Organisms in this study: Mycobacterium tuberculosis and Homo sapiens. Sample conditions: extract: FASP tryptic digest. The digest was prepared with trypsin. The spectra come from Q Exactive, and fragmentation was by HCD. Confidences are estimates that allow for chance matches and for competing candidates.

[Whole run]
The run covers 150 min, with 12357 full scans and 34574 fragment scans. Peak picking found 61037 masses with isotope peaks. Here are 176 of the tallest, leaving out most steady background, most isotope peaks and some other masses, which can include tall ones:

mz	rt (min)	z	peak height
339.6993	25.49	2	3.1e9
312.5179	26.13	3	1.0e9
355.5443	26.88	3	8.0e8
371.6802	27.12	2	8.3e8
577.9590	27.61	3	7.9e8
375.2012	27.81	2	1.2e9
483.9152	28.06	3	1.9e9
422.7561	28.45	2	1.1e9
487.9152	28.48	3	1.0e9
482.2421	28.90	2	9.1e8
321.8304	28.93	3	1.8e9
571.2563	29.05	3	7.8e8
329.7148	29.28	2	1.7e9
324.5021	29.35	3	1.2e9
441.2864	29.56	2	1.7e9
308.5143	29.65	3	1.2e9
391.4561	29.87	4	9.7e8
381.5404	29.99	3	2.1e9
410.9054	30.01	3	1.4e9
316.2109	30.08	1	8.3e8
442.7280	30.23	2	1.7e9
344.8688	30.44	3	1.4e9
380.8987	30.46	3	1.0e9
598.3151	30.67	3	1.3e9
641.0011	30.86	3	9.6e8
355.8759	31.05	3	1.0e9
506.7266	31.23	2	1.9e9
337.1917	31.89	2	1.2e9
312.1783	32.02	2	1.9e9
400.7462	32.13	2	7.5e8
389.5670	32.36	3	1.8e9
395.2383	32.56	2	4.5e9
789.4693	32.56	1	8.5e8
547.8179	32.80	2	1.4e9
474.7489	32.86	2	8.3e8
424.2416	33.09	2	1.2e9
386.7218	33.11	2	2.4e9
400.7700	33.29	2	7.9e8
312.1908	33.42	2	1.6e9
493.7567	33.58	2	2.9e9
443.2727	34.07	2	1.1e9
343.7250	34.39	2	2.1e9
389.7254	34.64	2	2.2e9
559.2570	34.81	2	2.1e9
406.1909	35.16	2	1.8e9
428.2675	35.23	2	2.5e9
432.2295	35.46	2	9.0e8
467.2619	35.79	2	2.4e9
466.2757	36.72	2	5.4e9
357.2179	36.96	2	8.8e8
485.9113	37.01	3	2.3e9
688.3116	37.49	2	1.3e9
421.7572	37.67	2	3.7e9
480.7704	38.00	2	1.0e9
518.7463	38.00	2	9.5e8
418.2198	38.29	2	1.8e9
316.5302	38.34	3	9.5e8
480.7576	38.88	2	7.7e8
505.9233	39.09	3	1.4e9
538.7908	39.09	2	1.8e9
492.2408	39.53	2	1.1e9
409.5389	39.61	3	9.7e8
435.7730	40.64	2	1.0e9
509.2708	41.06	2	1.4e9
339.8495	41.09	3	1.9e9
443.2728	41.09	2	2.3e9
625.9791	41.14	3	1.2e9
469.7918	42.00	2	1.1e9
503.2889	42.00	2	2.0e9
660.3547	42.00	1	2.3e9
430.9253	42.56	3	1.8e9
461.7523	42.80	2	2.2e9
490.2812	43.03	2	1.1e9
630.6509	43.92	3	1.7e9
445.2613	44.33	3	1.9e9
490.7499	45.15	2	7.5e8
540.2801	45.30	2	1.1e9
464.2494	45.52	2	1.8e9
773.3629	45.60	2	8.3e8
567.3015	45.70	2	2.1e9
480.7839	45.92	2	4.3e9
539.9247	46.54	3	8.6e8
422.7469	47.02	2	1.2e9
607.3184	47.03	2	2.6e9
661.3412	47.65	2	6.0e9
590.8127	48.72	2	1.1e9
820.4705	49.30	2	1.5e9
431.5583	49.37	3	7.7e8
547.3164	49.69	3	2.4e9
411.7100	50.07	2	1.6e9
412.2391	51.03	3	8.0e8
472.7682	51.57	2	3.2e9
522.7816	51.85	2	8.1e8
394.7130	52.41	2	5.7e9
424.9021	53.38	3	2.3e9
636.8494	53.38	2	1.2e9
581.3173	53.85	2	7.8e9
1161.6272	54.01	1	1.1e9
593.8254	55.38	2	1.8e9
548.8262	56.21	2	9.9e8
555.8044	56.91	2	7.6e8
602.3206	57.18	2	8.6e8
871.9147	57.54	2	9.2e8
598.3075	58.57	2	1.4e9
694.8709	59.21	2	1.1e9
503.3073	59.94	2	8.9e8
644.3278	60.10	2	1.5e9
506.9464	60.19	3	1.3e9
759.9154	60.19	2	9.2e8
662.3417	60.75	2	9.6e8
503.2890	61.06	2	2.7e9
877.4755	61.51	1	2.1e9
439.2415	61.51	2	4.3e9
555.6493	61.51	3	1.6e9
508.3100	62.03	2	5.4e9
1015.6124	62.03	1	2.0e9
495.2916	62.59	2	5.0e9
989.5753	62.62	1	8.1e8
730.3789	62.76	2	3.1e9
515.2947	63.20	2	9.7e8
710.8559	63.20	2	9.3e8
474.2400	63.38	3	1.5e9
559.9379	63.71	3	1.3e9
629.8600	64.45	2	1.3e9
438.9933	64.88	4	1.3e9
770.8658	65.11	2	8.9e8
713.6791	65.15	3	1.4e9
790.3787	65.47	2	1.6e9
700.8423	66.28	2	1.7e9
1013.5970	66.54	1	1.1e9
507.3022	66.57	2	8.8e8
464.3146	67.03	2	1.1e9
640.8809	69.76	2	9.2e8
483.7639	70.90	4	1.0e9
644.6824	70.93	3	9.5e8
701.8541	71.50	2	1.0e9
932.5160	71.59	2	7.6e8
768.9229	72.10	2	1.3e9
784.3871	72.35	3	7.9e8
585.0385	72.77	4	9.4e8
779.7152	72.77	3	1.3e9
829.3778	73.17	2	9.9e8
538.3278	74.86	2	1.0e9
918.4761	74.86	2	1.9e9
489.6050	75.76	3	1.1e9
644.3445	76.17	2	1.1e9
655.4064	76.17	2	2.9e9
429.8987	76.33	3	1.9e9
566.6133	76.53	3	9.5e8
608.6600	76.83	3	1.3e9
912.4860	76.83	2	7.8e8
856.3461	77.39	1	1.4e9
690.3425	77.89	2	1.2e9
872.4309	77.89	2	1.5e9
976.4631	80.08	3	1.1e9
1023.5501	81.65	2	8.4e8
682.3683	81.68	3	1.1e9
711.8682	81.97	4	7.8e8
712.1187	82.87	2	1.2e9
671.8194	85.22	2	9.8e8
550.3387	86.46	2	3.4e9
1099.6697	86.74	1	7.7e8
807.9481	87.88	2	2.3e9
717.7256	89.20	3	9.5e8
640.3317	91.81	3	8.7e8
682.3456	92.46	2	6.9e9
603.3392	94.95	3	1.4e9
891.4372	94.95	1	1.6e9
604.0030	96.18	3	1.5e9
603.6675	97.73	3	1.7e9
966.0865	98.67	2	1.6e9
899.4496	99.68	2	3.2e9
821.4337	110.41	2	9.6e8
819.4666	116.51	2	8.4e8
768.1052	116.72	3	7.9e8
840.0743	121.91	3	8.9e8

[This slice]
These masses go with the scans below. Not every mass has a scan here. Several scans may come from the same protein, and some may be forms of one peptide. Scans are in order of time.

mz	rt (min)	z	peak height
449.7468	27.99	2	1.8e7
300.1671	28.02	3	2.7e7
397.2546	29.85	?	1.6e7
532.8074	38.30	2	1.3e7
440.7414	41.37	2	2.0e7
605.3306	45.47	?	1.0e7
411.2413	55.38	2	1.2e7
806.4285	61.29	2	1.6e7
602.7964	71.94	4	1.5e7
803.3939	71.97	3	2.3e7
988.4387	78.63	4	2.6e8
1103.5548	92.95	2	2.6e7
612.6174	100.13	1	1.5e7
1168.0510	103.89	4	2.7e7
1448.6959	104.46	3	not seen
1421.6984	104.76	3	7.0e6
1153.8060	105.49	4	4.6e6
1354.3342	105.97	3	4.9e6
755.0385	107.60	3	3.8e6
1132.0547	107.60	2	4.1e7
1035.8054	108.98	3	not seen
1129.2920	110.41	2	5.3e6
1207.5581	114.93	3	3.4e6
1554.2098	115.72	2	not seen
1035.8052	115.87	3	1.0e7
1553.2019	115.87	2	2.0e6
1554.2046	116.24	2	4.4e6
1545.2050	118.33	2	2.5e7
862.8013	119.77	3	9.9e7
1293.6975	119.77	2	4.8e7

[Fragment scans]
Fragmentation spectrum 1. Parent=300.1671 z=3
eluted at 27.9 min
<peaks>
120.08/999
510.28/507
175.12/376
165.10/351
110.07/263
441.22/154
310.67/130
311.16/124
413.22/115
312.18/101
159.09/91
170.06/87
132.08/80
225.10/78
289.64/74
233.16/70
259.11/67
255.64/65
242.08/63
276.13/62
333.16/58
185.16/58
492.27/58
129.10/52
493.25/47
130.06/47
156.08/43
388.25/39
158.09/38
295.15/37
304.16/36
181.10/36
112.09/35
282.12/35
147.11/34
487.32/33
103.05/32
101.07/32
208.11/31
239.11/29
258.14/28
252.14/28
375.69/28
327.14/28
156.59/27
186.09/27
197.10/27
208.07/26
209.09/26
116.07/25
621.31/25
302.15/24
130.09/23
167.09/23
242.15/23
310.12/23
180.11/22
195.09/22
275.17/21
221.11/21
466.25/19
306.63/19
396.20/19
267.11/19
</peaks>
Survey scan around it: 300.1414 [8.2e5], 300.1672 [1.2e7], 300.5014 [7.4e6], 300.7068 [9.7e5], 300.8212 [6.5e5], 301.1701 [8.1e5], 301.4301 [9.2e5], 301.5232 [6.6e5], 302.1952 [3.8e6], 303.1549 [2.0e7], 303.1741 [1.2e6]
Possible identities:
  LFQPTHR (99%)
Source protein: Lactoperoxidase (LPO, P22079)
Ions assigned: 101.07: imm Q, 110.07: imm H, 112.09: imm R-NH3, 120.08: imm F, 156.59: y2++, 158.09: y1-NH3, 175.12: y1, 233.16: a2, 239.11: internal TH, 255.64: y4++, 276.13: internal FQ, 295.15: y2-NH3, 310.67: y5-H2O++, 311.16: y5-NH3++, 312.18: y2, 396.20: y3-NH3, 413.22: y3, 492.27: y4-H2O, 493.25: y4-NH3, 510.28: y4, 621.31: y5-NH3

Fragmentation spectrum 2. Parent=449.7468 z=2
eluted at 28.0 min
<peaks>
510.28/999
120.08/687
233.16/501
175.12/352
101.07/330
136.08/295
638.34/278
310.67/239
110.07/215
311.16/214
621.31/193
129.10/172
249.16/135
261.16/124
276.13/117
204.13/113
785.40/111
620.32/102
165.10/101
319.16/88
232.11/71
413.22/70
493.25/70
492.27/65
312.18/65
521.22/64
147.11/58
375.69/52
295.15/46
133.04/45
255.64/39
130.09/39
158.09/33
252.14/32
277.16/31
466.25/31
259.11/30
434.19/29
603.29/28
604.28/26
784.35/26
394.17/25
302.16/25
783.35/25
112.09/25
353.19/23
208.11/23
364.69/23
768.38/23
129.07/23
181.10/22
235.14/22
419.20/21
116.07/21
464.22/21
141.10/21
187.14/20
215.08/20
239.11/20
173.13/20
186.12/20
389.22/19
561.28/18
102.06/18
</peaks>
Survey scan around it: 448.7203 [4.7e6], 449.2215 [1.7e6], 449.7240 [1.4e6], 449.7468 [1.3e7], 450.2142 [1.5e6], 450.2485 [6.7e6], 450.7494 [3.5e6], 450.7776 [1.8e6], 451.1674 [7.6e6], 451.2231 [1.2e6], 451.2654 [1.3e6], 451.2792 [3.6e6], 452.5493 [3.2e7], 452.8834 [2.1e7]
The same neutral mass as scan 1, in a different charge state and at about the same time. Shared peaks include scan 1's y1, y2, y3, y4 and y4++.
Possible identities:
  LFQPTHR (99%)
Source protein: Lactoperoxidase (LPO, P22079)
Ions assigned: 101.07: imm Q, 110.07: imm H, 112.09: imm R-NH3, 120.08: imm F, 158.09: y1-NH3, 175.12: y1, 233.16: a2, 239.11: internal TH, 255.64: y4++, 261.16: b2, 276.13: internal FQ, 295.15: y2-NH3, 310.67: y5-H2O++, 311.16: y5-NH3++, 312.18: y2, 389.22: b3, 413.22: y3, 464.22: internal QPTH, 492.27: y4-H2O, 493.25: y4-NH3, 510.28: y4, 620.32: y5-H2O, 621.31: y5-NH3, 638.34: y5, 768.38: y6-NH3, 785.40: y6
Likely co-fragmented peptide: IYVSDDGK, charge 2, m/z 448.72; its peaks: 147.11: y1, 204.13: y2, 319.16: y3, 434.19: y4, 521.22: y5, 783.35: y7

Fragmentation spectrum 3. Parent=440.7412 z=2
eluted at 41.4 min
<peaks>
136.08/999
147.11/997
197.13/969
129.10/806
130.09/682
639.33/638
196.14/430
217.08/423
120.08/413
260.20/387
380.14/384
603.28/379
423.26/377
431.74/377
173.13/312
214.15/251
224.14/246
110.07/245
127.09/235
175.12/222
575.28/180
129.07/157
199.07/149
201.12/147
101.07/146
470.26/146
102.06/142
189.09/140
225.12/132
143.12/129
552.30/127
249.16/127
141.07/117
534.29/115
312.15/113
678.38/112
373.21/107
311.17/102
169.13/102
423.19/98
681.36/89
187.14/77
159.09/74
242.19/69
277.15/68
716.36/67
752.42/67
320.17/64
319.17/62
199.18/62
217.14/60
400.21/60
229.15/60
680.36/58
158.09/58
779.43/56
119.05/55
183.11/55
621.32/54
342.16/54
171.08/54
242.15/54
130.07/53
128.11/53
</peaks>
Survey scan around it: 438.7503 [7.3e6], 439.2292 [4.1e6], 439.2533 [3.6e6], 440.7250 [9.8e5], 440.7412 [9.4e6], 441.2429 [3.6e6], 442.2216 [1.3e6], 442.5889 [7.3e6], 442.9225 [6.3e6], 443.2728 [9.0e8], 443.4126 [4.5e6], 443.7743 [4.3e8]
Possible identities:
  QLSEYLK (99%)
Source protein: Lactoperoxidase (LPO, P22079)
Ions assigned: 101.07: a1, 102.06: imm E, 129.10: y1-H2O, 130.09: y1-NH3, 136.08: imm Y, 147.11: y1, 173.13: internal LS-CO, 183.11: internal LS-H2O, 189.09: internal SE-CO, 199.07: internal SE-H2O, 201.12: internal LS, 214.15: a2, 217.08: internal SE, 224.14: b2-H2O, 225.12: b2-NH3, 242.15: b2, 242.19: y2-H2O, 249.16: internal YL-CO, 260.20: y2, 277.15: internal YL, 311.17: b3-H2O, 312.15: b3-NH3, 320.17: y5++, 380.14: internal SEY, 423.26: y3, 431.74: precursor-H2O++, 534.29: y4-H2O, 552.30: y4, 603.28: b5-H2O, 621.32: y5-H2O, 639.33: y5, 716.36: b6-H2O, 752.42: y6

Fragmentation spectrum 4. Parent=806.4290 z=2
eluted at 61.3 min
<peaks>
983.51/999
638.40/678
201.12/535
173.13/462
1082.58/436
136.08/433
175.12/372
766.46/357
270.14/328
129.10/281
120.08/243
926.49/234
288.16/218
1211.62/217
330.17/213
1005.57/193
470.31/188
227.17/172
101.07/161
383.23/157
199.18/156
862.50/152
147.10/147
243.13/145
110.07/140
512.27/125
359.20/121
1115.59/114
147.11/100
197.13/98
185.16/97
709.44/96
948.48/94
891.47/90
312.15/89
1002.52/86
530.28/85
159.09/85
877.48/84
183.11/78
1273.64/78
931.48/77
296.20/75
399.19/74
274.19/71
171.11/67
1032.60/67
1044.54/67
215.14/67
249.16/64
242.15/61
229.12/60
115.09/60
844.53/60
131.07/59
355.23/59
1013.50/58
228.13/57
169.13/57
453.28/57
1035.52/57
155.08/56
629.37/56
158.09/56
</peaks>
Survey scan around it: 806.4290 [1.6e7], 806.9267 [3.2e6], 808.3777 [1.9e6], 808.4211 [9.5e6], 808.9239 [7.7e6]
Possible identities:
  SLSLEVGC(cam)GAPAPVVR (99%)
Source protein: Lactoperoxidase (LPO, P22079)
Ions assigned: 158.09: y1-NH3, 169.13: internal PV-CO, 173.13: a2, 175.12: y1, 183.11: b2-H2O, 197.13: internal PV, 201.12: b2, 215.14: internal LE-CO, 229.12: internal EV, 243.13: internal LE, 270.14: b3-H2O, 274.19: y2, 288.16: b3, 296.20: internal PVV, 312.15: internal SLE-H2O, 330.17: internal SLE, 383.23: b4-H2O, 453.28: y4-NH3, 470.31: y4, 512.27: b5-H2O, 530.28: b5, 638.40: y6, 709.44: y7, 766.46: y8, 926.49: y9, 983.51: y10, 1082.58: y11, 1211.62: y12

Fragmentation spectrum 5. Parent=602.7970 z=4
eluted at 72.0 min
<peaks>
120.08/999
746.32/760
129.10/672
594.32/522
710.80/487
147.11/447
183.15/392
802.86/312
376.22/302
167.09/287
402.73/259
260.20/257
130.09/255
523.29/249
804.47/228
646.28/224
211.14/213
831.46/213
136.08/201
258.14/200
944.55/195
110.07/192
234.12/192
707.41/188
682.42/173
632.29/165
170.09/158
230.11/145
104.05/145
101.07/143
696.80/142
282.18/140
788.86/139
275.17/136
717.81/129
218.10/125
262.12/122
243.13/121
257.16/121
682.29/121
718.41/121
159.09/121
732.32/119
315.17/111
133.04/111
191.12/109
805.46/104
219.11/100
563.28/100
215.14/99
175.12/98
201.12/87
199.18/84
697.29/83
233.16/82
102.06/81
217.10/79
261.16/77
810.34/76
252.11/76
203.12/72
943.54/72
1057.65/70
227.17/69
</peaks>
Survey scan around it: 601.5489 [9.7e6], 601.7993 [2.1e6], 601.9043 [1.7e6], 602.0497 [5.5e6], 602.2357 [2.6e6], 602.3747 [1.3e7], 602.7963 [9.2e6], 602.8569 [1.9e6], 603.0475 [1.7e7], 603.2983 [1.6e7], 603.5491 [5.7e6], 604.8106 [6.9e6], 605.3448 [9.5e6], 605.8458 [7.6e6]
Possible identities:
  KGETFSC(cam)MVGH(cam)EALPLAFTQK (55%)
  KGETFSC(cam)M(cam)VGHEALPLAFTQK (10%)
  something unlisted (35%)
Positional isomers that this scan does not fully resolve.
Source protein: Immunoglobulin alpha-2 heavy chain (P0DOX2) (or a close relative), if the peptide is right
Ions assigned for the leading candidate: 101.07: imm Q, 102.06: imm E, 104.05: imm M, 110.07: imm H, 120.08: imm F, 129.10: y1-H2O, 130.09: y1-NH3, 133.04: imm C(cam), 147.11: y1, 183.15: internal LP-CO, 191.12: internal AF-CO, 211.14: internal LP, 219.11: internal AF, 230.11: internal TQ, 252.11: internal GH(cam), 257.16: y2-H2O, 258.14: y2-NH3, 275.17: y2, 282.18: internal ALP, 315.17: b3, 376.22: y3, 402.73: y7++, 523.29: y4, 563.28: b5, 594.32: y5, 646.28: b11++, 707.41: y6, 710.80: b12++, 746.32: b13++, 802.86: b14++, 810.34: b7

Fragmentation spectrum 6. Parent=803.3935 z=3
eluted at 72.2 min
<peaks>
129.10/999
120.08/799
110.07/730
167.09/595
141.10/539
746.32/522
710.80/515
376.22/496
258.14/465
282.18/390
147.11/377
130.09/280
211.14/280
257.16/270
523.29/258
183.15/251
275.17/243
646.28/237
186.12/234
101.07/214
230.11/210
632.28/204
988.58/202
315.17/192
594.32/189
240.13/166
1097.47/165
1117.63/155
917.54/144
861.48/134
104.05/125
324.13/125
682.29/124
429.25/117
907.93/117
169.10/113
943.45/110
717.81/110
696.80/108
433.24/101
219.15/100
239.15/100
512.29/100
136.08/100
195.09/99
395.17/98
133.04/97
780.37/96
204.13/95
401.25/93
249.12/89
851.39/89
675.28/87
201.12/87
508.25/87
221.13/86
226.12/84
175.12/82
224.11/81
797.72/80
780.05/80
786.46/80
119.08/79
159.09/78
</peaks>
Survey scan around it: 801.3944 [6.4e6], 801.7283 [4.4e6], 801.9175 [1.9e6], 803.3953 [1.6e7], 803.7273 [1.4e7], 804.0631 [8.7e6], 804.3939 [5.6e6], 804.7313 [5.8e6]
Possible identities:
  KGETFSC(cam)MVGH(cam)EALPLAFTQK (50%)
  KGETFSC(cam)M(cam)VGHEALPLAFTQK (15%)
  (cam)-KGETFSC(cam)MVGHEALPLAFTQK (5%)
  something unlisted (30%)
Positional isomers that this scan does not fully resolve.
Source protein: Immunoglobulin alpha-2 heavy chain (P0DOX2) (or a close relative), if the peptide is right
Ions assigned for the leading candidate: 101.07: imm Q, 104.05: imm M, 110.07: imm H, 120.08: imm F, 129.10: y1-H2O, 130.09: y1-NH3, 133.04: imm C(cam), 147.11: y1, 169.10: b2-NH3, 183.15: internal LP-CO, 186.12: b2, 211.14: internal LP, 221.13: internal TF-CO, 230.11: internal TQ, 249.12: internal TF, 257.16: y2-H2O, 258.14: y2-NH3, 275.17: y2, 282.18: internal ALP, 315.17: b3, 324.13: internal H(cam)E, 376.22: y3, 395.17: internal H(cam)EA, 429.25: internal PLAF, 433.24: internal LAFT, 508.25: internal H(cam)EAL, 523.29: y4, 594.32: y5, 646.28: b11++, 710.80: b12++, 746.32: b13++, 797.72: precursor-NH3+++, 851.39: b15++, 907.93: b16++, 917.54: y8, 943.45: b17++, 988.58: y9, 1097.47: b10, 1117.63: y10

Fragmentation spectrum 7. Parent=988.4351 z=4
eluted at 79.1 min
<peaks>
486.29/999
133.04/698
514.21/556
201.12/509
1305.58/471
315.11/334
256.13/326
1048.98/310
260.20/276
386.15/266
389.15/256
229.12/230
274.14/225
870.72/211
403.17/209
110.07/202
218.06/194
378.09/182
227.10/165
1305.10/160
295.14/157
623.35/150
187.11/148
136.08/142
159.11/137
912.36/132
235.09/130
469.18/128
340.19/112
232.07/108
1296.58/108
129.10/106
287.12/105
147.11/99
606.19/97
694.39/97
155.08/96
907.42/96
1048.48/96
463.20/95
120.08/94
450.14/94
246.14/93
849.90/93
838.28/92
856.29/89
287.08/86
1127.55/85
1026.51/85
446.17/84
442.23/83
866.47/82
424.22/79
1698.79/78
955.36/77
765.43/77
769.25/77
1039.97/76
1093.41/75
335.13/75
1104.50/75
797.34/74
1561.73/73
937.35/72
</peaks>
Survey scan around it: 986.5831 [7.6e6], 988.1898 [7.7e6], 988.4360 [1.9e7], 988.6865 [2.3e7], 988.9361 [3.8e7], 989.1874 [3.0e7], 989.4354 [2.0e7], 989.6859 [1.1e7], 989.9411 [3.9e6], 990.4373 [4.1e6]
Possible identities:
  DLC(cam)GC(cam)YSVSSVLPGC(cam)AQPWN(deam)HGETFTC(cam)TAAHPELK (95%)
Source protein: Immunoglobulin alpha-2 heavy chain (P0DOX2) (or a close relative)
Ions assigned: 110.07: imm H, 120.08: imm F, 129.10: y1-H2O, 133.04: imm C(cam), 136.08: imm Y, 147.11: y1, 155.08: internal PG, 159.11: internal SV-CO, 187.11: internal SV, 201.12: a2, 218.06: internal C(cam)G, 227.10: internal PE, 229.12: b2, 232.07: internal C(cam)A, 256.13: internal SVS-H2O, 260.20: y2, 274.14: internal SVS, 315.11: internal PGC(cam), 340.19: internal PEL, 378.09: internal C(cam)GC(cam), 386.15: internal PGC(cam)A, 389.15: b3, 446.17: b4, 486.29: y4, 514.21: internal PGC(cam)AQ, 606.19: b5, 623.35: y5, 694.39: y6, 765.43: y7, 769.25: b6, 838.28: b7-H2O, 849.90: y15++, 856.29: b7, 866.47: y8, 870.72: y23+++, 907.42: y16++, 937.35: b8-H2O, 955.36: b8, 1026.51: y9, 1039.97: y18-H2O++, 1048.98: y18++, 1104.50: y19-NH3++, 1127.55: y10, 1296.58: y23-H2O++, 1305.58: y23++, 1561.73: y14, 1698.79: y15

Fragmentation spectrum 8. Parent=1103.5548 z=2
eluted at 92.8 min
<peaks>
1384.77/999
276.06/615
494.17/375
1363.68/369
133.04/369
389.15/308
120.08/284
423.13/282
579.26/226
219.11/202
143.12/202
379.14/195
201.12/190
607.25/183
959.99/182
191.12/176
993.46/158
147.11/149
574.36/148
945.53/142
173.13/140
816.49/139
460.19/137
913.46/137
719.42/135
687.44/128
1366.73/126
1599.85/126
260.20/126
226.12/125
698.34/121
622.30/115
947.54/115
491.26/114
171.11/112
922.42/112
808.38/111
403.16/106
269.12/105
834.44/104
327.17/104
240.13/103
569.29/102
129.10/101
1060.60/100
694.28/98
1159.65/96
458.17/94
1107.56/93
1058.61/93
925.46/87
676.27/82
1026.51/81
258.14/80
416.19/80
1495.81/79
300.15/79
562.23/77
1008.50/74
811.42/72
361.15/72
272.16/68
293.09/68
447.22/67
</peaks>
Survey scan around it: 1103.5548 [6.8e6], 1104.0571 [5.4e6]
Possible identities:
  AFC(cam)DLSQPQTLEELNTVLK (99%)
Source protein: Lactoperoxidase (LPO, P22079)
Ions assigned: 120.08: imm F, 129.10: y1-H2O, 133.04: imm C(cam), 147.11: y1, 191.12: a2, 219.11: b2, 260.20: y2, 327.17: internal PQT, 379.14: b3, 389.15: internal C(cam)DL, 423.13: internal FC(cam)D, 494.17: b4, 569.29: internal PQTLE, 574.36: y5, 579.26: a5, 607.25: b5, 676.27: b6-H2O, 687.44: y6, 694.28: b6, 698.34: internal PQTLEE, 816.49: y7, 945.53: y8, 1058.61: y9, 1159.65: y10, 1384.77: y12, 1495.81: y13-NH3, 1599.85: y14

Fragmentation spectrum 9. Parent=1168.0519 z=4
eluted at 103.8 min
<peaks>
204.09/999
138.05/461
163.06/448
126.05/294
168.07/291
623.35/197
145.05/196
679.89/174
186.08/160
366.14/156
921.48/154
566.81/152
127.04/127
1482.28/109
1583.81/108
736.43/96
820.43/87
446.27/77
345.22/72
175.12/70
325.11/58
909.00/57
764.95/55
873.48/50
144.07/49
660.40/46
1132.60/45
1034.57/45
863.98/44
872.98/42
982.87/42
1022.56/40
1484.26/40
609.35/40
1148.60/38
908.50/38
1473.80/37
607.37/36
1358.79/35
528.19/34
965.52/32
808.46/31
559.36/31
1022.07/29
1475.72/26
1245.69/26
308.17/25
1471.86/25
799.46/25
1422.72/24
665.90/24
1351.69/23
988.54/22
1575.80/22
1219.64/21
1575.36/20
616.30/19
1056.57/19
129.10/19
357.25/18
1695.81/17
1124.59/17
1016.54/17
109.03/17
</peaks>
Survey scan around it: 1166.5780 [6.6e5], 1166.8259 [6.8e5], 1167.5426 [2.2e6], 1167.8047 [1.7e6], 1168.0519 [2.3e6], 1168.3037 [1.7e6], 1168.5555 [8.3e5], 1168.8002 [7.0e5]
Possible identities: no confident match

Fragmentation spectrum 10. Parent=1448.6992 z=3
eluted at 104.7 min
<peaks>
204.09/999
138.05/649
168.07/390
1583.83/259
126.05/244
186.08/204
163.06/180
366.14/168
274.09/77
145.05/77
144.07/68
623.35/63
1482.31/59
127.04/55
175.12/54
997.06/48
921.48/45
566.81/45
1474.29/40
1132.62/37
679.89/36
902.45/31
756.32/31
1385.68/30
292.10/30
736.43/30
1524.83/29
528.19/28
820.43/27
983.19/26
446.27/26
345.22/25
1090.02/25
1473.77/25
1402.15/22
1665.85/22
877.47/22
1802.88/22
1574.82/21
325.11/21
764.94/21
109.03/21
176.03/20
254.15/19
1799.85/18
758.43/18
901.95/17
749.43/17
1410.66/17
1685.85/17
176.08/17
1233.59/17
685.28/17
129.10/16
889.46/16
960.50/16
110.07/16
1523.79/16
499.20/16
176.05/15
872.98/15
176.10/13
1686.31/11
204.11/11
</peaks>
Possible identities:
  LSLHRPALEDLLLGSEANLTC(cam)TLTGLR with an N-glycan of about 1378 Da, composition not settled, taking the precursor as the M+2 isotope peak (90%)
Source protein: Immunoglobulin alpha-2 heavy chain (P0DOX2) (or a close relative)
Ions assigned: 110.07: imm H, 138.05: HexNAc fragment oxonium, 144.07: HexNAc fragment oxonium, 168.07: HexNAc-2H2O oxonium, 175.12: y1, 186.08: HexNAc-H2O oxonium, 204.09: HexNAc oxonium, 345.22: y3, 366.14: HexHexNAc oxonium, 446.27: y4, 528.19: Hex2HexNAc oxonium, 566.81: b10++, 623.35: b11++, 679.89: b12++, 736.43: b13++, 758.43: b7-NH3, 764.94: b14++, 820.43: y7, 872.98: b16++, 921.48: y8, 1132.62: b10, 1482.31: Y0++, 1583.83: Y1++

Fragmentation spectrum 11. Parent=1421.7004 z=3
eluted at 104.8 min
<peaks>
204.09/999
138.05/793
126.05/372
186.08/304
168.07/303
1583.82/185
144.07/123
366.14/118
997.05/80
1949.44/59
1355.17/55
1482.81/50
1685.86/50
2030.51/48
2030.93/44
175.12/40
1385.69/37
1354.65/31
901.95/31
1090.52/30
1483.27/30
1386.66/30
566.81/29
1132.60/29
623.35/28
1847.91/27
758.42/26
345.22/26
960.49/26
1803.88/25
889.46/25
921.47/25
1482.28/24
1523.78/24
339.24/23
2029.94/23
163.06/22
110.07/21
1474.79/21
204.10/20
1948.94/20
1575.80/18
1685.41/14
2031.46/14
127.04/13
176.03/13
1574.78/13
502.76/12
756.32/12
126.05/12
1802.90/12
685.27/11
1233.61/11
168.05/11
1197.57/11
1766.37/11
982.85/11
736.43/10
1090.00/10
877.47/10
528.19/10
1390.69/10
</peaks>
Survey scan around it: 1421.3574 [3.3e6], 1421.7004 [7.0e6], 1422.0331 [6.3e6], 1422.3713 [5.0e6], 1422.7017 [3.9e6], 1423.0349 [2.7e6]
Possible identities:
  LSLHRPALEDLLLGSEAN(HexNAc4Hex3)LTC(cam)TLTGLR with an M+1 precursor (90%)
Source protein: Immunoglobulin alpha-2 heavy chain (P0DOX2) (or a close relative)
Ions assigned: 110.07: imm H, 138.05: HexNAc fragment oxonium, 144.07: HexNAc fragment oxonium, 168.07: HexNAc-2H2O oxonium, 175.12: y1, 186.08: HexNAc-H2O oxonium, 204.09: HexNAc oxonium, 345.22: y3, 366.14: HexHexNAc oxonium, 528.19: Hex2HexNAc oxonium, 566.81: b10++, 623.35: b11++, 736.43: b13++, 758.42: b7-NH3, 921.47: y8, 1132.60: b10, 1482.28: Y0++, 1583.82: Y1++, 1685.41: Y2++

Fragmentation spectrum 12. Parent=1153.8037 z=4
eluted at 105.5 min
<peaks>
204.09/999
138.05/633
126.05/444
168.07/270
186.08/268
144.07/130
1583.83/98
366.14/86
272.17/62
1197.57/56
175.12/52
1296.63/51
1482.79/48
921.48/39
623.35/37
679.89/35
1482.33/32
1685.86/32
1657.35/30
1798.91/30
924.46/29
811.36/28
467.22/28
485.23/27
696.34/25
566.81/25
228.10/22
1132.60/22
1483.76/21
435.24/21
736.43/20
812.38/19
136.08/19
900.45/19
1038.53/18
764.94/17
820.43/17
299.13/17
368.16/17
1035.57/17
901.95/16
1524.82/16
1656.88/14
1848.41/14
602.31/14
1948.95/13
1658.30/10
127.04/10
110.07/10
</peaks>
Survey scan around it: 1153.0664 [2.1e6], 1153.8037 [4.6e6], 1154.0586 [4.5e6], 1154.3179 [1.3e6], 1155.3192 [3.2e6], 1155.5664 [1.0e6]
Possible identities:
  LSLHRPALEDLLLGSEAN(HexNAc5Hex3Fuc1)LTC(cam)TLTGLR with an M+1 precursor (90%)
Source protein: Immunoglobulin alpha-2 heavy chain (P0DOX2) (or a close relative)
Ions assigned: 110.07: imm H, 138.05: HexNAc fragment oxonium, 144.07: HexNAc fragment oxonium, 168.07: HexNAc-2H2O oxonium, 175.12: y1, 186.08: HexNAc-H2O oxonium, 204.09: HexNAc oxonium, 366.14: HexHexNAc oxonium, 566.81: b10++, 623.35: b11++, 679.89: b12++, 736.43: b13++, 764.94: b14++, 820.43: y7, 921.48: y8, 1038.53: y19++, 1132.60: b10, 1583.83: Y1++, 1656.88: Y1+Fuc++

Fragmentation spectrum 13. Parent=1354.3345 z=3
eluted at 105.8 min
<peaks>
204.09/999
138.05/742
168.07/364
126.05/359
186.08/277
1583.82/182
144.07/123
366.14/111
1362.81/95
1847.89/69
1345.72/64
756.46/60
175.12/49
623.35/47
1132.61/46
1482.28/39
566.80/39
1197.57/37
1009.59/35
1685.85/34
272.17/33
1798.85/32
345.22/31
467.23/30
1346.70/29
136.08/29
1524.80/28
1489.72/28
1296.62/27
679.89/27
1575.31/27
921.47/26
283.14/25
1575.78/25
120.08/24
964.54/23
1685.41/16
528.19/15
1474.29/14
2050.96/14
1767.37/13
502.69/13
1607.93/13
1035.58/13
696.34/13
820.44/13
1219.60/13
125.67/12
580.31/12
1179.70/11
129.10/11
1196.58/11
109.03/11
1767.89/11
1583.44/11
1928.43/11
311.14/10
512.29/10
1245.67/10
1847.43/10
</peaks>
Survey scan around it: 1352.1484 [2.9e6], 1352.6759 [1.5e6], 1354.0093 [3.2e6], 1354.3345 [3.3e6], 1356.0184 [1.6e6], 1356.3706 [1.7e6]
Possible identities:
  LSLHRPALEDLLLGSEAN(HexNAc3Hex3)LTC(cam)TLTGLR with an M+2 precursor (90%)
Source protein: Immunoglobulin alpha-2 heavy chain (P0DOX2) (or a close relative)
Ions assigned: 138.05: HexNAc fragment oxonium, 144.07: HexNAc fragment oxonium, 168.07: HexNAc-2H2O oxonium, 175.12: y1, 186.08: HexNAc-H2O oxonium, 204.09: HexNAc oxonium, 345.22: y3, 366.14: HexHexNAc oxonium, 528.19: Hex2HexNAc oxonium, 566.80: b10++, 623.35: b11++, 679.89: b12++, 820.44: y7, 921.47: y8, 1132.61: b10, 1482.28: Y0++, 1583.82: Y1++, 1685.41: Y2++, 1847.43: Y4++, 1928.43: Y5++

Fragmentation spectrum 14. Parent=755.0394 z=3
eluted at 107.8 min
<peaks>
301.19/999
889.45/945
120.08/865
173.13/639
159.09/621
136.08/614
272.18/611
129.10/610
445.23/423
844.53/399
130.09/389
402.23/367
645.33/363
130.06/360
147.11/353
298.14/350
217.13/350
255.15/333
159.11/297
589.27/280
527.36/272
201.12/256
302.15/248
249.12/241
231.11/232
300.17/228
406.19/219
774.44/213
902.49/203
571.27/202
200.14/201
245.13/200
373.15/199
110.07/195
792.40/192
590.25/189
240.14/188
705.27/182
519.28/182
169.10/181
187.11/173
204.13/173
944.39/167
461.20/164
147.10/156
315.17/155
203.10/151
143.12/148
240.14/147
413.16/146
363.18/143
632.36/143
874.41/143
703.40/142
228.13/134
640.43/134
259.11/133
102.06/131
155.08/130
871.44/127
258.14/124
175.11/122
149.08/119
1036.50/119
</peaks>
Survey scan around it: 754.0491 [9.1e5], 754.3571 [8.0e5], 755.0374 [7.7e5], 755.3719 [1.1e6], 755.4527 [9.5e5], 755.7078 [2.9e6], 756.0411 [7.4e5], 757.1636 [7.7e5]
Possible identities:
  WLPAEYEDGLSLPFGWTPGK (90%)
Source protein: Lactoperoxidase (LPO, P22079)
Ions assigned: 102.06: imm E, 120.08: imm F, 129.10: y1-H2O, 130.09: y1-NH3, 136.08: imm Y, 147.11: y1, 155.08: internal PG, 159.09: imm W, 169.10: internal PA, 173.13: internal LS-CO, 187.11: y2-NH3, 201.12: internal LS, 204.13: y2, 217.13: internal PF-CO, 240.14: internal GLS-H2O, 245.13: internal PF, 258.14: internal GLS, 272.18: a2, 298.14: internal PAE, 300.17: b2, 301.19: y3, 302.15: internal PFG, 402.23: y4, 445.23: y8++, 461.20: internal PAEY, 589.27: internal PFGWT, 590.25: internal PAEYE, 645.33: y6, 705.27: internal PAEYED, 792.40: y7, 871.44: y8-H2O, 889.45: y8

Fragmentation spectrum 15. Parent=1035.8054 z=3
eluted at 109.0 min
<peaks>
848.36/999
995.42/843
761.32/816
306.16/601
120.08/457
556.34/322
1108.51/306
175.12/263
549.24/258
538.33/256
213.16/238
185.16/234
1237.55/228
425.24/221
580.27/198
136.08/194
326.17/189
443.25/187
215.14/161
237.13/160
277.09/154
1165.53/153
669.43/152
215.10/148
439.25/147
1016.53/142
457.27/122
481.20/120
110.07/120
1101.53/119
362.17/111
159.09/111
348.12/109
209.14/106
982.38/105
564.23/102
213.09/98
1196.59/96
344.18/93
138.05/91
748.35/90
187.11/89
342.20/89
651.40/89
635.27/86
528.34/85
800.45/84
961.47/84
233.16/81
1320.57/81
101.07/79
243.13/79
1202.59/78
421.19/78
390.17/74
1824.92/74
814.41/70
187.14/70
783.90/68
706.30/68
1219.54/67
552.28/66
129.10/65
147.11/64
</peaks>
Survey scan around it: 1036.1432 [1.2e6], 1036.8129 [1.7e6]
Possible identities:
  VIETLLMDTPSSYEAAM(ox)ELFSPDQDMR (99%)
Source protein: Uteroglobin (SCGB1A1, P11684)
Ions assigned: 101.07: imm Q, 120.08: imm F, 136.08: imm Y, 175.12: y1, 185.16: a2, 187.14: internal TL-CO, 213.09: internal PD, 213.16: b2, 215.14: internal TL, 243.13: internal IE, 277.09: internal M(ox)E, 306.16: y2, 326.17: internal IET-H2O, 342.20: b3, 344.18: internal IET, 348.12: internal MDT, 390.17: internal M(ox)EL, 421.19: y3, 425.24: b4-H2O, 443.25: b4, 457.27: internal IETL, 528.34: a5, 538.33: b5-H2O, 549.24: y4, 556.34: b5, 564.23: internal PSSYE, 635.27: internal PSSYEA, 651.40: b6-H2O, 761.32: y6, 848.36: y7, 995.42: y8, 1016.53: b9, 1108.51: y9, 1219.54: y10-H2O, 1237.55: y10

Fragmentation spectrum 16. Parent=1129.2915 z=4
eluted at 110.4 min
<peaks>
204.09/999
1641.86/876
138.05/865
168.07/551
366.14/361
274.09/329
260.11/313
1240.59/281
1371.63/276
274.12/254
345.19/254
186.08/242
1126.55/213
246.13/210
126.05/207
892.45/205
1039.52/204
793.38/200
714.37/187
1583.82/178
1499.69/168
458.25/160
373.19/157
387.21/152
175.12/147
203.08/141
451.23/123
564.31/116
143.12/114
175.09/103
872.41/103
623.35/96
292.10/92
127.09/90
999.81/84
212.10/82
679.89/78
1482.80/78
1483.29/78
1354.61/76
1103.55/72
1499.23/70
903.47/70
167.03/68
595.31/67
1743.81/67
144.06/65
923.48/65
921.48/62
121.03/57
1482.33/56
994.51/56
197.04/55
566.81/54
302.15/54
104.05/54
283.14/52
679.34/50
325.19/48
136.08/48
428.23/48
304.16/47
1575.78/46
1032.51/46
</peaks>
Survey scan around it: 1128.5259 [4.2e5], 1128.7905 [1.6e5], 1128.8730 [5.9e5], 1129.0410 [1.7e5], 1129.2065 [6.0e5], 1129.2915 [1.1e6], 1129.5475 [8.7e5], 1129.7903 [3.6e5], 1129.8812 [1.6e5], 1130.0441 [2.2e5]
Possible identities: none found

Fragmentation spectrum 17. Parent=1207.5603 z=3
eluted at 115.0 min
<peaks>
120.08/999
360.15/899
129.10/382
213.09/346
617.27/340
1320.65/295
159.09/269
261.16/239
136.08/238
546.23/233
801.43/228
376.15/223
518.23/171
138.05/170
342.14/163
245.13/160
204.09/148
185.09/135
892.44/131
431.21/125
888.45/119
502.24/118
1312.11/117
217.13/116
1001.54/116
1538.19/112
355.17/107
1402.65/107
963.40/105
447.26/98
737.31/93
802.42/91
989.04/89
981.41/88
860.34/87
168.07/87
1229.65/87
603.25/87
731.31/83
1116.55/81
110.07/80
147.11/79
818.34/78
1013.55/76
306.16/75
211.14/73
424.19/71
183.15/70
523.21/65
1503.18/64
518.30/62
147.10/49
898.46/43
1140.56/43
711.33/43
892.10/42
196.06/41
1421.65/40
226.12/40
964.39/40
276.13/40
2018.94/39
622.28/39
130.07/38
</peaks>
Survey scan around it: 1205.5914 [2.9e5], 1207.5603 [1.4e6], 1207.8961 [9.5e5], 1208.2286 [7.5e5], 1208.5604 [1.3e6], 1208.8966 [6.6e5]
Possible identities:
  DPFWANSYPYDFVDC(cam)SAIDKLDLSPWASVKN (99%)
Source protein: Lactoperoxidase (LPO, P22079)
Ions assigned: 120.08: imm F, 136.08: imm Y, 159.09: imm W, 185.09: a2, 213.09: b2, 217.13: internal PF-CO, 245.13: internal PF, 261.16: y2, 342.14: b3-H2O, 355.17: internal PWA, 360.15: b3, 376.15: internal PYD, 431.21: internal PFW, 447.26: y4, 502.24: internal PFWA, 518.30: y5, 546.23: b4, 617.27: b5, 622.28: internal PYDFV, 731.31: b6, 801.43: y7, 818.34: b7, 888.45: y8, 963.40: b8-H2O, 964.39: b8-NH3, 981.41: b8, 1001.54: y9, 1116.55: y10, 1229.65: y11, 1312.11: y23-NH3++, 1320.65: y23++

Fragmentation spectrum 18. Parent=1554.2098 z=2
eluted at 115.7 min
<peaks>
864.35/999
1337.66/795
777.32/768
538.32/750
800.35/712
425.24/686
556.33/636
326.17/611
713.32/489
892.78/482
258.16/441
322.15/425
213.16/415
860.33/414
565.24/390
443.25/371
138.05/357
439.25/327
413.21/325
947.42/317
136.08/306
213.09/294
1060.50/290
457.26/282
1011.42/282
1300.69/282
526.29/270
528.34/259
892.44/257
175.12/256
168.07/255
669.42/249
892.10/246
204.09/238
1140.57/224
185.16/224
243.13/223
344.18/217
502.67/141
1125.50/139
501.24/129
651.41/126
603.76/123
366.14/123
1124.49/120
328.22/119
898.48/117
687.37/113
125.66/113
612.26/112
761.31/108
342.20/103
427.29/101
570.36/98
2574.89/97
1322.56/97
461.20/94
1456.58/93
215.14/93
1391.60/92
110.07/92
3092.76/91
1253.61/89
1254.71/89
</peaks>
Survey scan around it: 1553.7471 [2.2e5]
Possible identities:
  VIETLLMDTPSSYEAAMELFSPDQDM(ox)R with an M+2 precursor (90%)
Source protein: Uteroglobin (SCGB1A1, P11684)
Ions assigned: 136.08: imm Y, 175.12: y1, 185.16: a2, 213.16: b2, 258.16: y2-CH4SO, 322.15: y2, 326.17: internal IET-H2O, 328.22: internal TLL, 342.20: b3, 344.18: internal IET, 425.24: b4-H2O, 443.25: b4, 457.26: internal IETL, 461.20: internal LMDT, 501.24: y4-CH4SO, 528.34: a5, 538.32: b5-H2O, 556.33: b5, 565.24: y4, 651.41: b6-H2O, 669.42: b6, 713.32: y6-CH4SO, 777.32: y6, 800.35: y7-CH4SO, 864.35: y7, 947.42: y8-CH4SO, 1011.42: y8, 1060.50: y9-CH4SO, 1124.49: y9, 1125.50: y9 M+1

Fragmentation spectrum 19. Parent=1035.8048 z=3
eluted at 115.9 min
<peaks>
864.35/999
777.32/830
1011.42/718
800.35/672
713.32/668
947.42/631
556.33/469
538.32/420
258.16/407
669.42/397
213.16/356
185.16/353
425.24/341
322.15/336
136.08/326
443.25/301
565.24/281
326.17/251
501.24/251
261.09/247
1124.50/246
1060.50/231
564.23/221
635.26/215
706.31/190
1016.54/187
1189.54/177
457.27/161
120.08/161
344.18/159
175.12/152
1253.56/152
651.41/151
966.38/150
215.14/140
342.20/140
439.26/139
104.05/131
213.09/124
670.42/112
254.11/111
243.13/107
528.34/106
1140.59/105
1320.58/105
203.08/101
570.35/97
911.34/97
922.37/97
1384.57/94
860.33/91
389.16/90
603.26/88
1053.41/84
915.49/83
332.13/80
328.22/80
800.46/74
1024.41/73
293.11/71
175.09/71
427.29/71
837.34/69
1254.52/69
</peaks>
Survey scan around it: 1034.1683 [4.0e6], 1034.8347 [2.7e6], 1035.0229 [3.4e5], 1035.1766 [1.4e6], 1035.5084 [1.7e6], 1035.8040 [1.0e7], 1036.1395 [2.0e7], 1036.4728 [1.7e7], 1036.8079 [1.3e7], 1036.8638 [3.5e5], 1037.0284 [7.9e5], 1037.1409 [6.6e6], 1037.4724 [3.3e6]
The same precursor as scan 15, but 7 min later. A modification may sit on another residue here, which would move the fragments between the two sites. Recurring here: scan 15's b2, b3, b4, b5, b9 and y1.
Possible identities:
  VIETLLMDTPSSYEAAMELFSPDQDM(ox)R (99%)
Source protein: Uteroglobin (SCGB1A1, P11684)
Ions assigned: 104.05: imm M, 120.08: imm F, 136.08: imm Y, 175.09: internal AM-CO, 175.12: y1, 185.16: a2, 203.08: internal AM, 213.09: internal PD, 213.16: b2, 215.14: internal TL, 243.13: internal IE, 258.16: y2-CH4SO, 261.09: internal ME, 293.11: internal YE, 322.15: y2, 326.17: internal IET-H2O, 328.22: internal TLL, 332.13: y5-NH3++, 342.20: b3, 344.18: internal IET, 389.16: y6++, 425.24: b4-H2O, 443.25: b4, 457.27: internal IETL, 501.24: y4-CH4SO, 528.34: a5, 538.32: b5-H2O, 556.33: b5, 564.23: internal PSSYE, 565.24: y4, 635.26: internal PSSYEA, 651.41: b6-H2O, 669.42: b6, 713.32: y6-CH4SO, 777.32: y6, 800.46: b7, 864.35: y7, 915.49: b8, 947.42: y8-CH4SO, 1011.42: y8, 1016.54: b9, 1060.50: y9-CH4SO, 1124.50: y9, 1189.54: y10-CH4SO, 1320.58: y11-CH4SO, 1384.57: y11

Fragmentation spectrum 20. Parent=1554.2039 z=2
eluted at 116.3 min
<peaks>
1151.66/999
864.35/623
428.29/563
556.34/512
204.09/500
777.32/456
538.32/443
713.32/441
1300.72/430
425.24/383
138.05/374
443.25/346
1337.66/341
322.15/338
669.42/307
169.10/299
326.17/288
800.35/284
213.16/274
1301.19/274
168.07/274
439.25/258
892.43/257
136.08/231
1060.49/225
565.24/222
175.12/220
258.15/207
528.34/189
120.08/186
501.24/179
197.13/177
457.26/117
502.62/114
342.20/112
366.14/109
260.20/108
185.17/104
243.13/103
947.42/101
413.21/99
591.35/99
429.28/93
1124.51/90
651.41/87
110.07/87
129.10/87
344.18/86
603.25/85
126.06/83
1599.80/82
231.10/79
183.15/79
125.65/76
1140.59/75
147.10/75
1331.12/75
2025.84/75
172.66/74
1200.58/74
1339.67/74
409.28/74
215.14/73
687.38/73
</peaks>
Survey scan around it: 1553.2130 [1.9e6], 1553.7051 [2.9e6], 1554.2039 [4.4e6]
Possible identities:
  VIETLLMDTPSSYEAAMELFSPDQDM(ox)R with an M+2 precursor (90%)
Source protein: Uteroglobin (SCGB1A1, P11684)
Ions assigned: 120.08: imm F, 136.08: imm Y, 175.12: y1, 185.17: a2, 213.16: b2, 258.15: y2-CH4SO, 322.15: y2, 342.20: b3, 425.24: b4-H2O, 443.25: b4, 457.26: internal IETL, 501.24: y4-CH4SO, 528.34: a5, 538.32: b5-H2O, 556.34: b5, 565.24: y4, 651.41: b6-H2O, 669.42: b6, 713.32: y6-CH4SO, 777.32: y6, 800.35: y7-CH4SO, 864.35: y7, 947.42: y8-CH4SO

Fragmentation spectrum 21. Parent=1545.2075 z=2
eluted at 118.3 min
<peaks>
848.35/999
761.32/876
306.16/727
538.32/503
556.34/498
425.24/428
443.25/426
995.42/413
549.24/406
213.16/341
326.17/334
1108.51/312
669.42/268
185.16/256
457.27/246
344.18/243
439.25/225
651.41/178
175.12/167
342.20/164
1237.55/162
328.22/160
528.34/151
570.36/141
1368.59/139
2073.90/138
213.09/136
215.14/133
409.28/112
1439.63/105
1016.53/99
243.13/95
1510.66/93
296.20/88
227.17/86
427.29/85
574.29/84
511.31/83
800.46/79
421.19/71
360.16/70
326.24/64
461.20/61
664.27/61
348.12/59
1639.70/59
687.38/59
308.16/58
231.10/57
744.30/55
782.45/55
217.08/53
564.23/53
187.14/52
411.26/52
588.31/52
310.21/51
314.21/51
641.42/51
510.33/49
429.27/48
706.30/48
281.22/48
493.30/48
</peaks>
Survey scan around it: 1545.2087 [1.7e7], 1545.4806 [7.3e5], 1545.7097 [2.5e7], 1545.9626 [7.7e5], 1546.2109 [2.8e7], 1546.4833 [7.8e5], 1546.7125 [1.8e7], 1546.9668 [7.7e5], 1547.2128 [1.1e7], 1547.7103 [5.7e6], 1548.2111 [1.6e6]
Compared with scan 19, the neutral mass is about 15.99 Da lighter. The peaks in common include that scan's b2, b3, b4, b5, b7, b9 and y1. Moved by the same mass: scan 19's y2 to 306.16, y4 to 549.24, y6 to 761.32, y7 to 848.35, y8 to 995.42.
Possible identities:
  VIETLLMDTPSSYEAAMELFSPDQDMR (99%)
Source protein: Uteroglobin (SCGB1A1, P11684)
Ions assigned: 175.12: y1, 185.16: a2, 187.14: internal TL-CO, 213.09: internal PD, 213.16: b2, 215.14: internal TL, 217.08: internal DT, 227.17: internal LL, 231.10: internal ET, 243.13: internal IE, 306.16: y2, 310.21: internal TLL-H2O, 314.21: a3, 326.17: internal IET-H2O, 328.22: internal TLL, 342.20: b3, 344.18: internal IET, 348.12: internal MDT, 360.16: internal LMD, 421.19: y3, 425.24: b4-H2O, 443.25: b4, 457.27: internal IETL, 461.20: internal LMDT, 528.34: a5, 538.32: b5-H2O, 549.24: y4, 556.34: b5, 564.23: internal PSSYE, 651.41: b6-H2O, 664.27: y5, 744.30: y6-NH3, 761.32: y6, 782.45: b7-H2O, 800.46: b7, 848.35: y7, 995.42: y8, 1016.53: b9, 1108.51: y9, 1237.55: y10, 1368.59: y11, 1439.63: y12, 1510.66: y13, 1639.70: y14, 2073.90: y18

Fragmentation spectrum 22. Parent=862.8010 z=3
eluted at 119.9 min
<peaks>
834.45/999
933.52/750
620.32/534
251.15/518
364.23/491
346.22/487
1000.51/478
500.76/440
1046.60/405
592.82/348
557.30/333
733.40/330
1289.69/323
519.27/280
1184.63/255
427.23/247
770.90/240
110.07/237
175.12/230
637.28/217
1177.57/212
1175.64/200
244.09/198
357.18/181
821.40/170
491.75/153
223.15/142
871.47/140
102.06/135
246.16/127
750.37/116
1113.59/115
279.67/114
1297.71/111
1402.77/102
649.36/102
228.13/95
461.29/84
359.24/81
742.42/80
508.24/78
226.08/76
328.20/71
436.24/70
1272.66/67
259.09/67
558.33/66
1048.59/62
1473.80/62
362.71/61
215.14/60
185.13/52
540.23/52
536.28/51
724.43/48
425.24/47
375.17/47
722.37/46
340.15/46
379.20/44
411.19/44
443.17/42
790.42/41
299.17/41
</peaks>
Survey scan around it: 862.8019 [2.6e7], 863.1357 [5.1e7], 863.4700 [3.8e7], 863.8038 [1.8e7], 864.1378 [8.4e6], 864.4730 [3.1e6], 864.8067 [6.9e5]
Possible identities:
  HLLPPPSEELALNELVTLTC(cam)LAR (99%)
Source protein: Immunoglobulin alpha-2 heavy chain (P0DOX2) (or a close relative)
Ions assigned: 102.06: imm E, 110.07: imm H, 175.12: y1, 185.13: internal LA, 215.14: internal TL, 223.15: a2, 226.08: internal NE-H2O, 228.13: internal LN, 244.09: internal NE, 246.16: y2, 251.15: b2, 259.09: internal EE, 279.67: b5++, 299.17: internal ALN, 328.20: b6++, 346.22: b3-H2O, 357.18: internal LNE, 359.24: y3, 362.71: b7-H2O++, 364.23: b3, 375.17: internal LTC(cam), 379.20: internal PPPS, 411.19: internal PPSE, 427.23: b8-H2O++, 436.24: b8++, 443.17: internal PSEE, 461.29: b4, 491.75: b9-H2O++, 500.76: b9++, 508.24: internal PPPSE, 519.27: y4, 540.23: internal PPSEE, 557.30: b10++, 592.82: b11++, 620.32: y5, 637.28: internal PPPSEE, 649.36: b12++, 733.40: y6, 742.42: b7, 770.90: b14++, 834.45: y7, 871.47: b8, 933.52: y8, 1000.51: b9, 1046.60: y9, 1113.59: b10, 1175.64: y10, 1184.63: b11, 1272.66: y11-NH3, 1289.69: y11, 1297.71: b12, 1402.77: y12, 1473.80: y13

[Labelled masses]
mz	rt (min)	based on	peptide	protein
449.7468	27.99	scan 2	LFQPTHR	LPO
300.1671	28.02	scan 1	LFQPTHR	LPO
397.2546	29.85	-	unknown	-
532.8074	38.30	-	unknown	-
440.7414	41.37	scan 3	QLSEYLK	LPO
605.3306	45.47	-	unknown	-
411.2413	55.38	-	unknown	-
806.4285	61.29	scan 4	SLSLEVGC(cam)GAPAPVVR	LPO
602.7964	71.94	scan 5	KGETFSC(cam)MVGH(cam)EALPLAFTQK (uncertain)	Immunoglobulin alpha-2 heavy chain (P0DOX2) (or a close relative), if the peptide is right
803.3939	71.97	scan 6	KGETFSC(cam)MVGH(cam)EALPLAFTQK (only a guess)	Immunoglobulin alpha-2 heavy chain (P0DOX2) (or a close relative), if the peptide is right
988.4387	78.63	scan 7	DLC(cam)GC(cam)YSVSSVLPGC(cam)AQPWN(deam)HGETFTC(cam)TAAHPELK	Immunoglobulin alpha-2 heavy chain (P0DOX2) (or a close relative)
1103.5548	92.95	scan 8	AFC(cam)DLSQPQTLEELNTVLK	LPO
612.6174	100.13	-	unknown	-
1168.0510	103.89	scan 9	unknown	-
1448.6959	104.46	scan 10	LSLHRPALEDLLLGSEANLTC(cam)TLTGLR carrying about 1378 Da of N-glycan of unsettled composition, taking the precursor as the M+2 isotope peak	Immunoglobulin alpha-2 heavy chain (P0DOX2) (or a close relative)
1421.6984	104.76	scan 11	LSLHRPALEDLLLGSEAN(HexNAc4Hex3)LTC(cam)TLTGLR with an M+1 precursor	Immunoglobulin alpha-2 heavy chain (P0DOX2) (or a close relative)
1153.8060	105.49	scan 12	LSLHRPALEDLLLGSEAN(HexNAc5Hex3Fuc1)LTC(cam)TLTGLR with an M+1 precursor	Immunoglobulin alpha-2 heavy chain (P0DOX2) (or a close relative)
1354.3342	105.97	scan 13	LSLHRPALEDLLLGSEAN(HexNAc3Hex3)LTC(cam)TLTGLR with an M+2 precursor	Immunoglobulin alpha-2 heavy chain (P0DOX2) (or a close relative)
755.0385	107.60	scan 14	WLPAEYEDGLSLPFGWTPGK	LPO
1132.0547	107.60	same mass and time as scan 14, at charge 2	WLPAEYEDGLSLPFGWTPGK	LPO
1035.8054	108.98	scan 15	VIETLLMDTPSSYEAAM(ox)ELFSPDQDMR	SCGB1A1
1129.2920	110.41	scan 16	unknown	-
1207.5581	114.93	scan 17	DPFWANSYPYDFVDC(cam)SAIDKLDLSPWASVKN	LPO
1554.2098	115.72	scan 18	VIETLLMDTPSSYEAAMELFSPDQDM(ox)R with an M+2 precursor	SCGB1A1
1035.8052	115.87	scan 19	VIETLLMDTPSSYEAAMELFSPDQDM(ox)R	SCGB1A1
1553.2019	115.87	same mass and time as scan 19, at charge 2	VIETLLMDTPSSYEAAMELFSPDQDM(ox)R	SCGB1A1
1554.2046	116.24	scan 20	VIETLLMDTPSSYEAAMELFSPDQDM(ox)R with an M+2 precursor	SCGB1A1
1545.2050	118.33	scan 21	VIETLLMDTPSSYEAAMELFSPDQDMR	SCGB1A1
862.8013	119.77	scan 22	HLLPPPSEELALNELVTLTC(cam)LAR	Immunoglobulin alpha-2 heavy chain (P0DOX2) (or a close relative)
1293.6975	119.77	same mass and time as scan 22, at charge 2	HLLPPPSEELALNELVTLTC(cam)LAR	Immunoglobulin alpha-2 heavy chain (P0DOX2) (or a close relative)

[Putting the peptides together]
- Scans 1, 2, 3, 4, 8, 14 and 17: 6 peptides of Lactoperoxidase (LPO, P22079). These scans cover residues 69-75, 116-131, 163-182, 538-544, 571-589 and 682-712 of its 712 residues.
- Scans 7, 10, 11, 12, 13 and 22: 3 peptides of Immunoglobulin alpha-2 heavy chain (P0DOX2). These scans cover residues 229-255, 280-314 and 333-355 of its 455 residues. Each could also come from a close relative. Scans 5 and 6 may belong here too.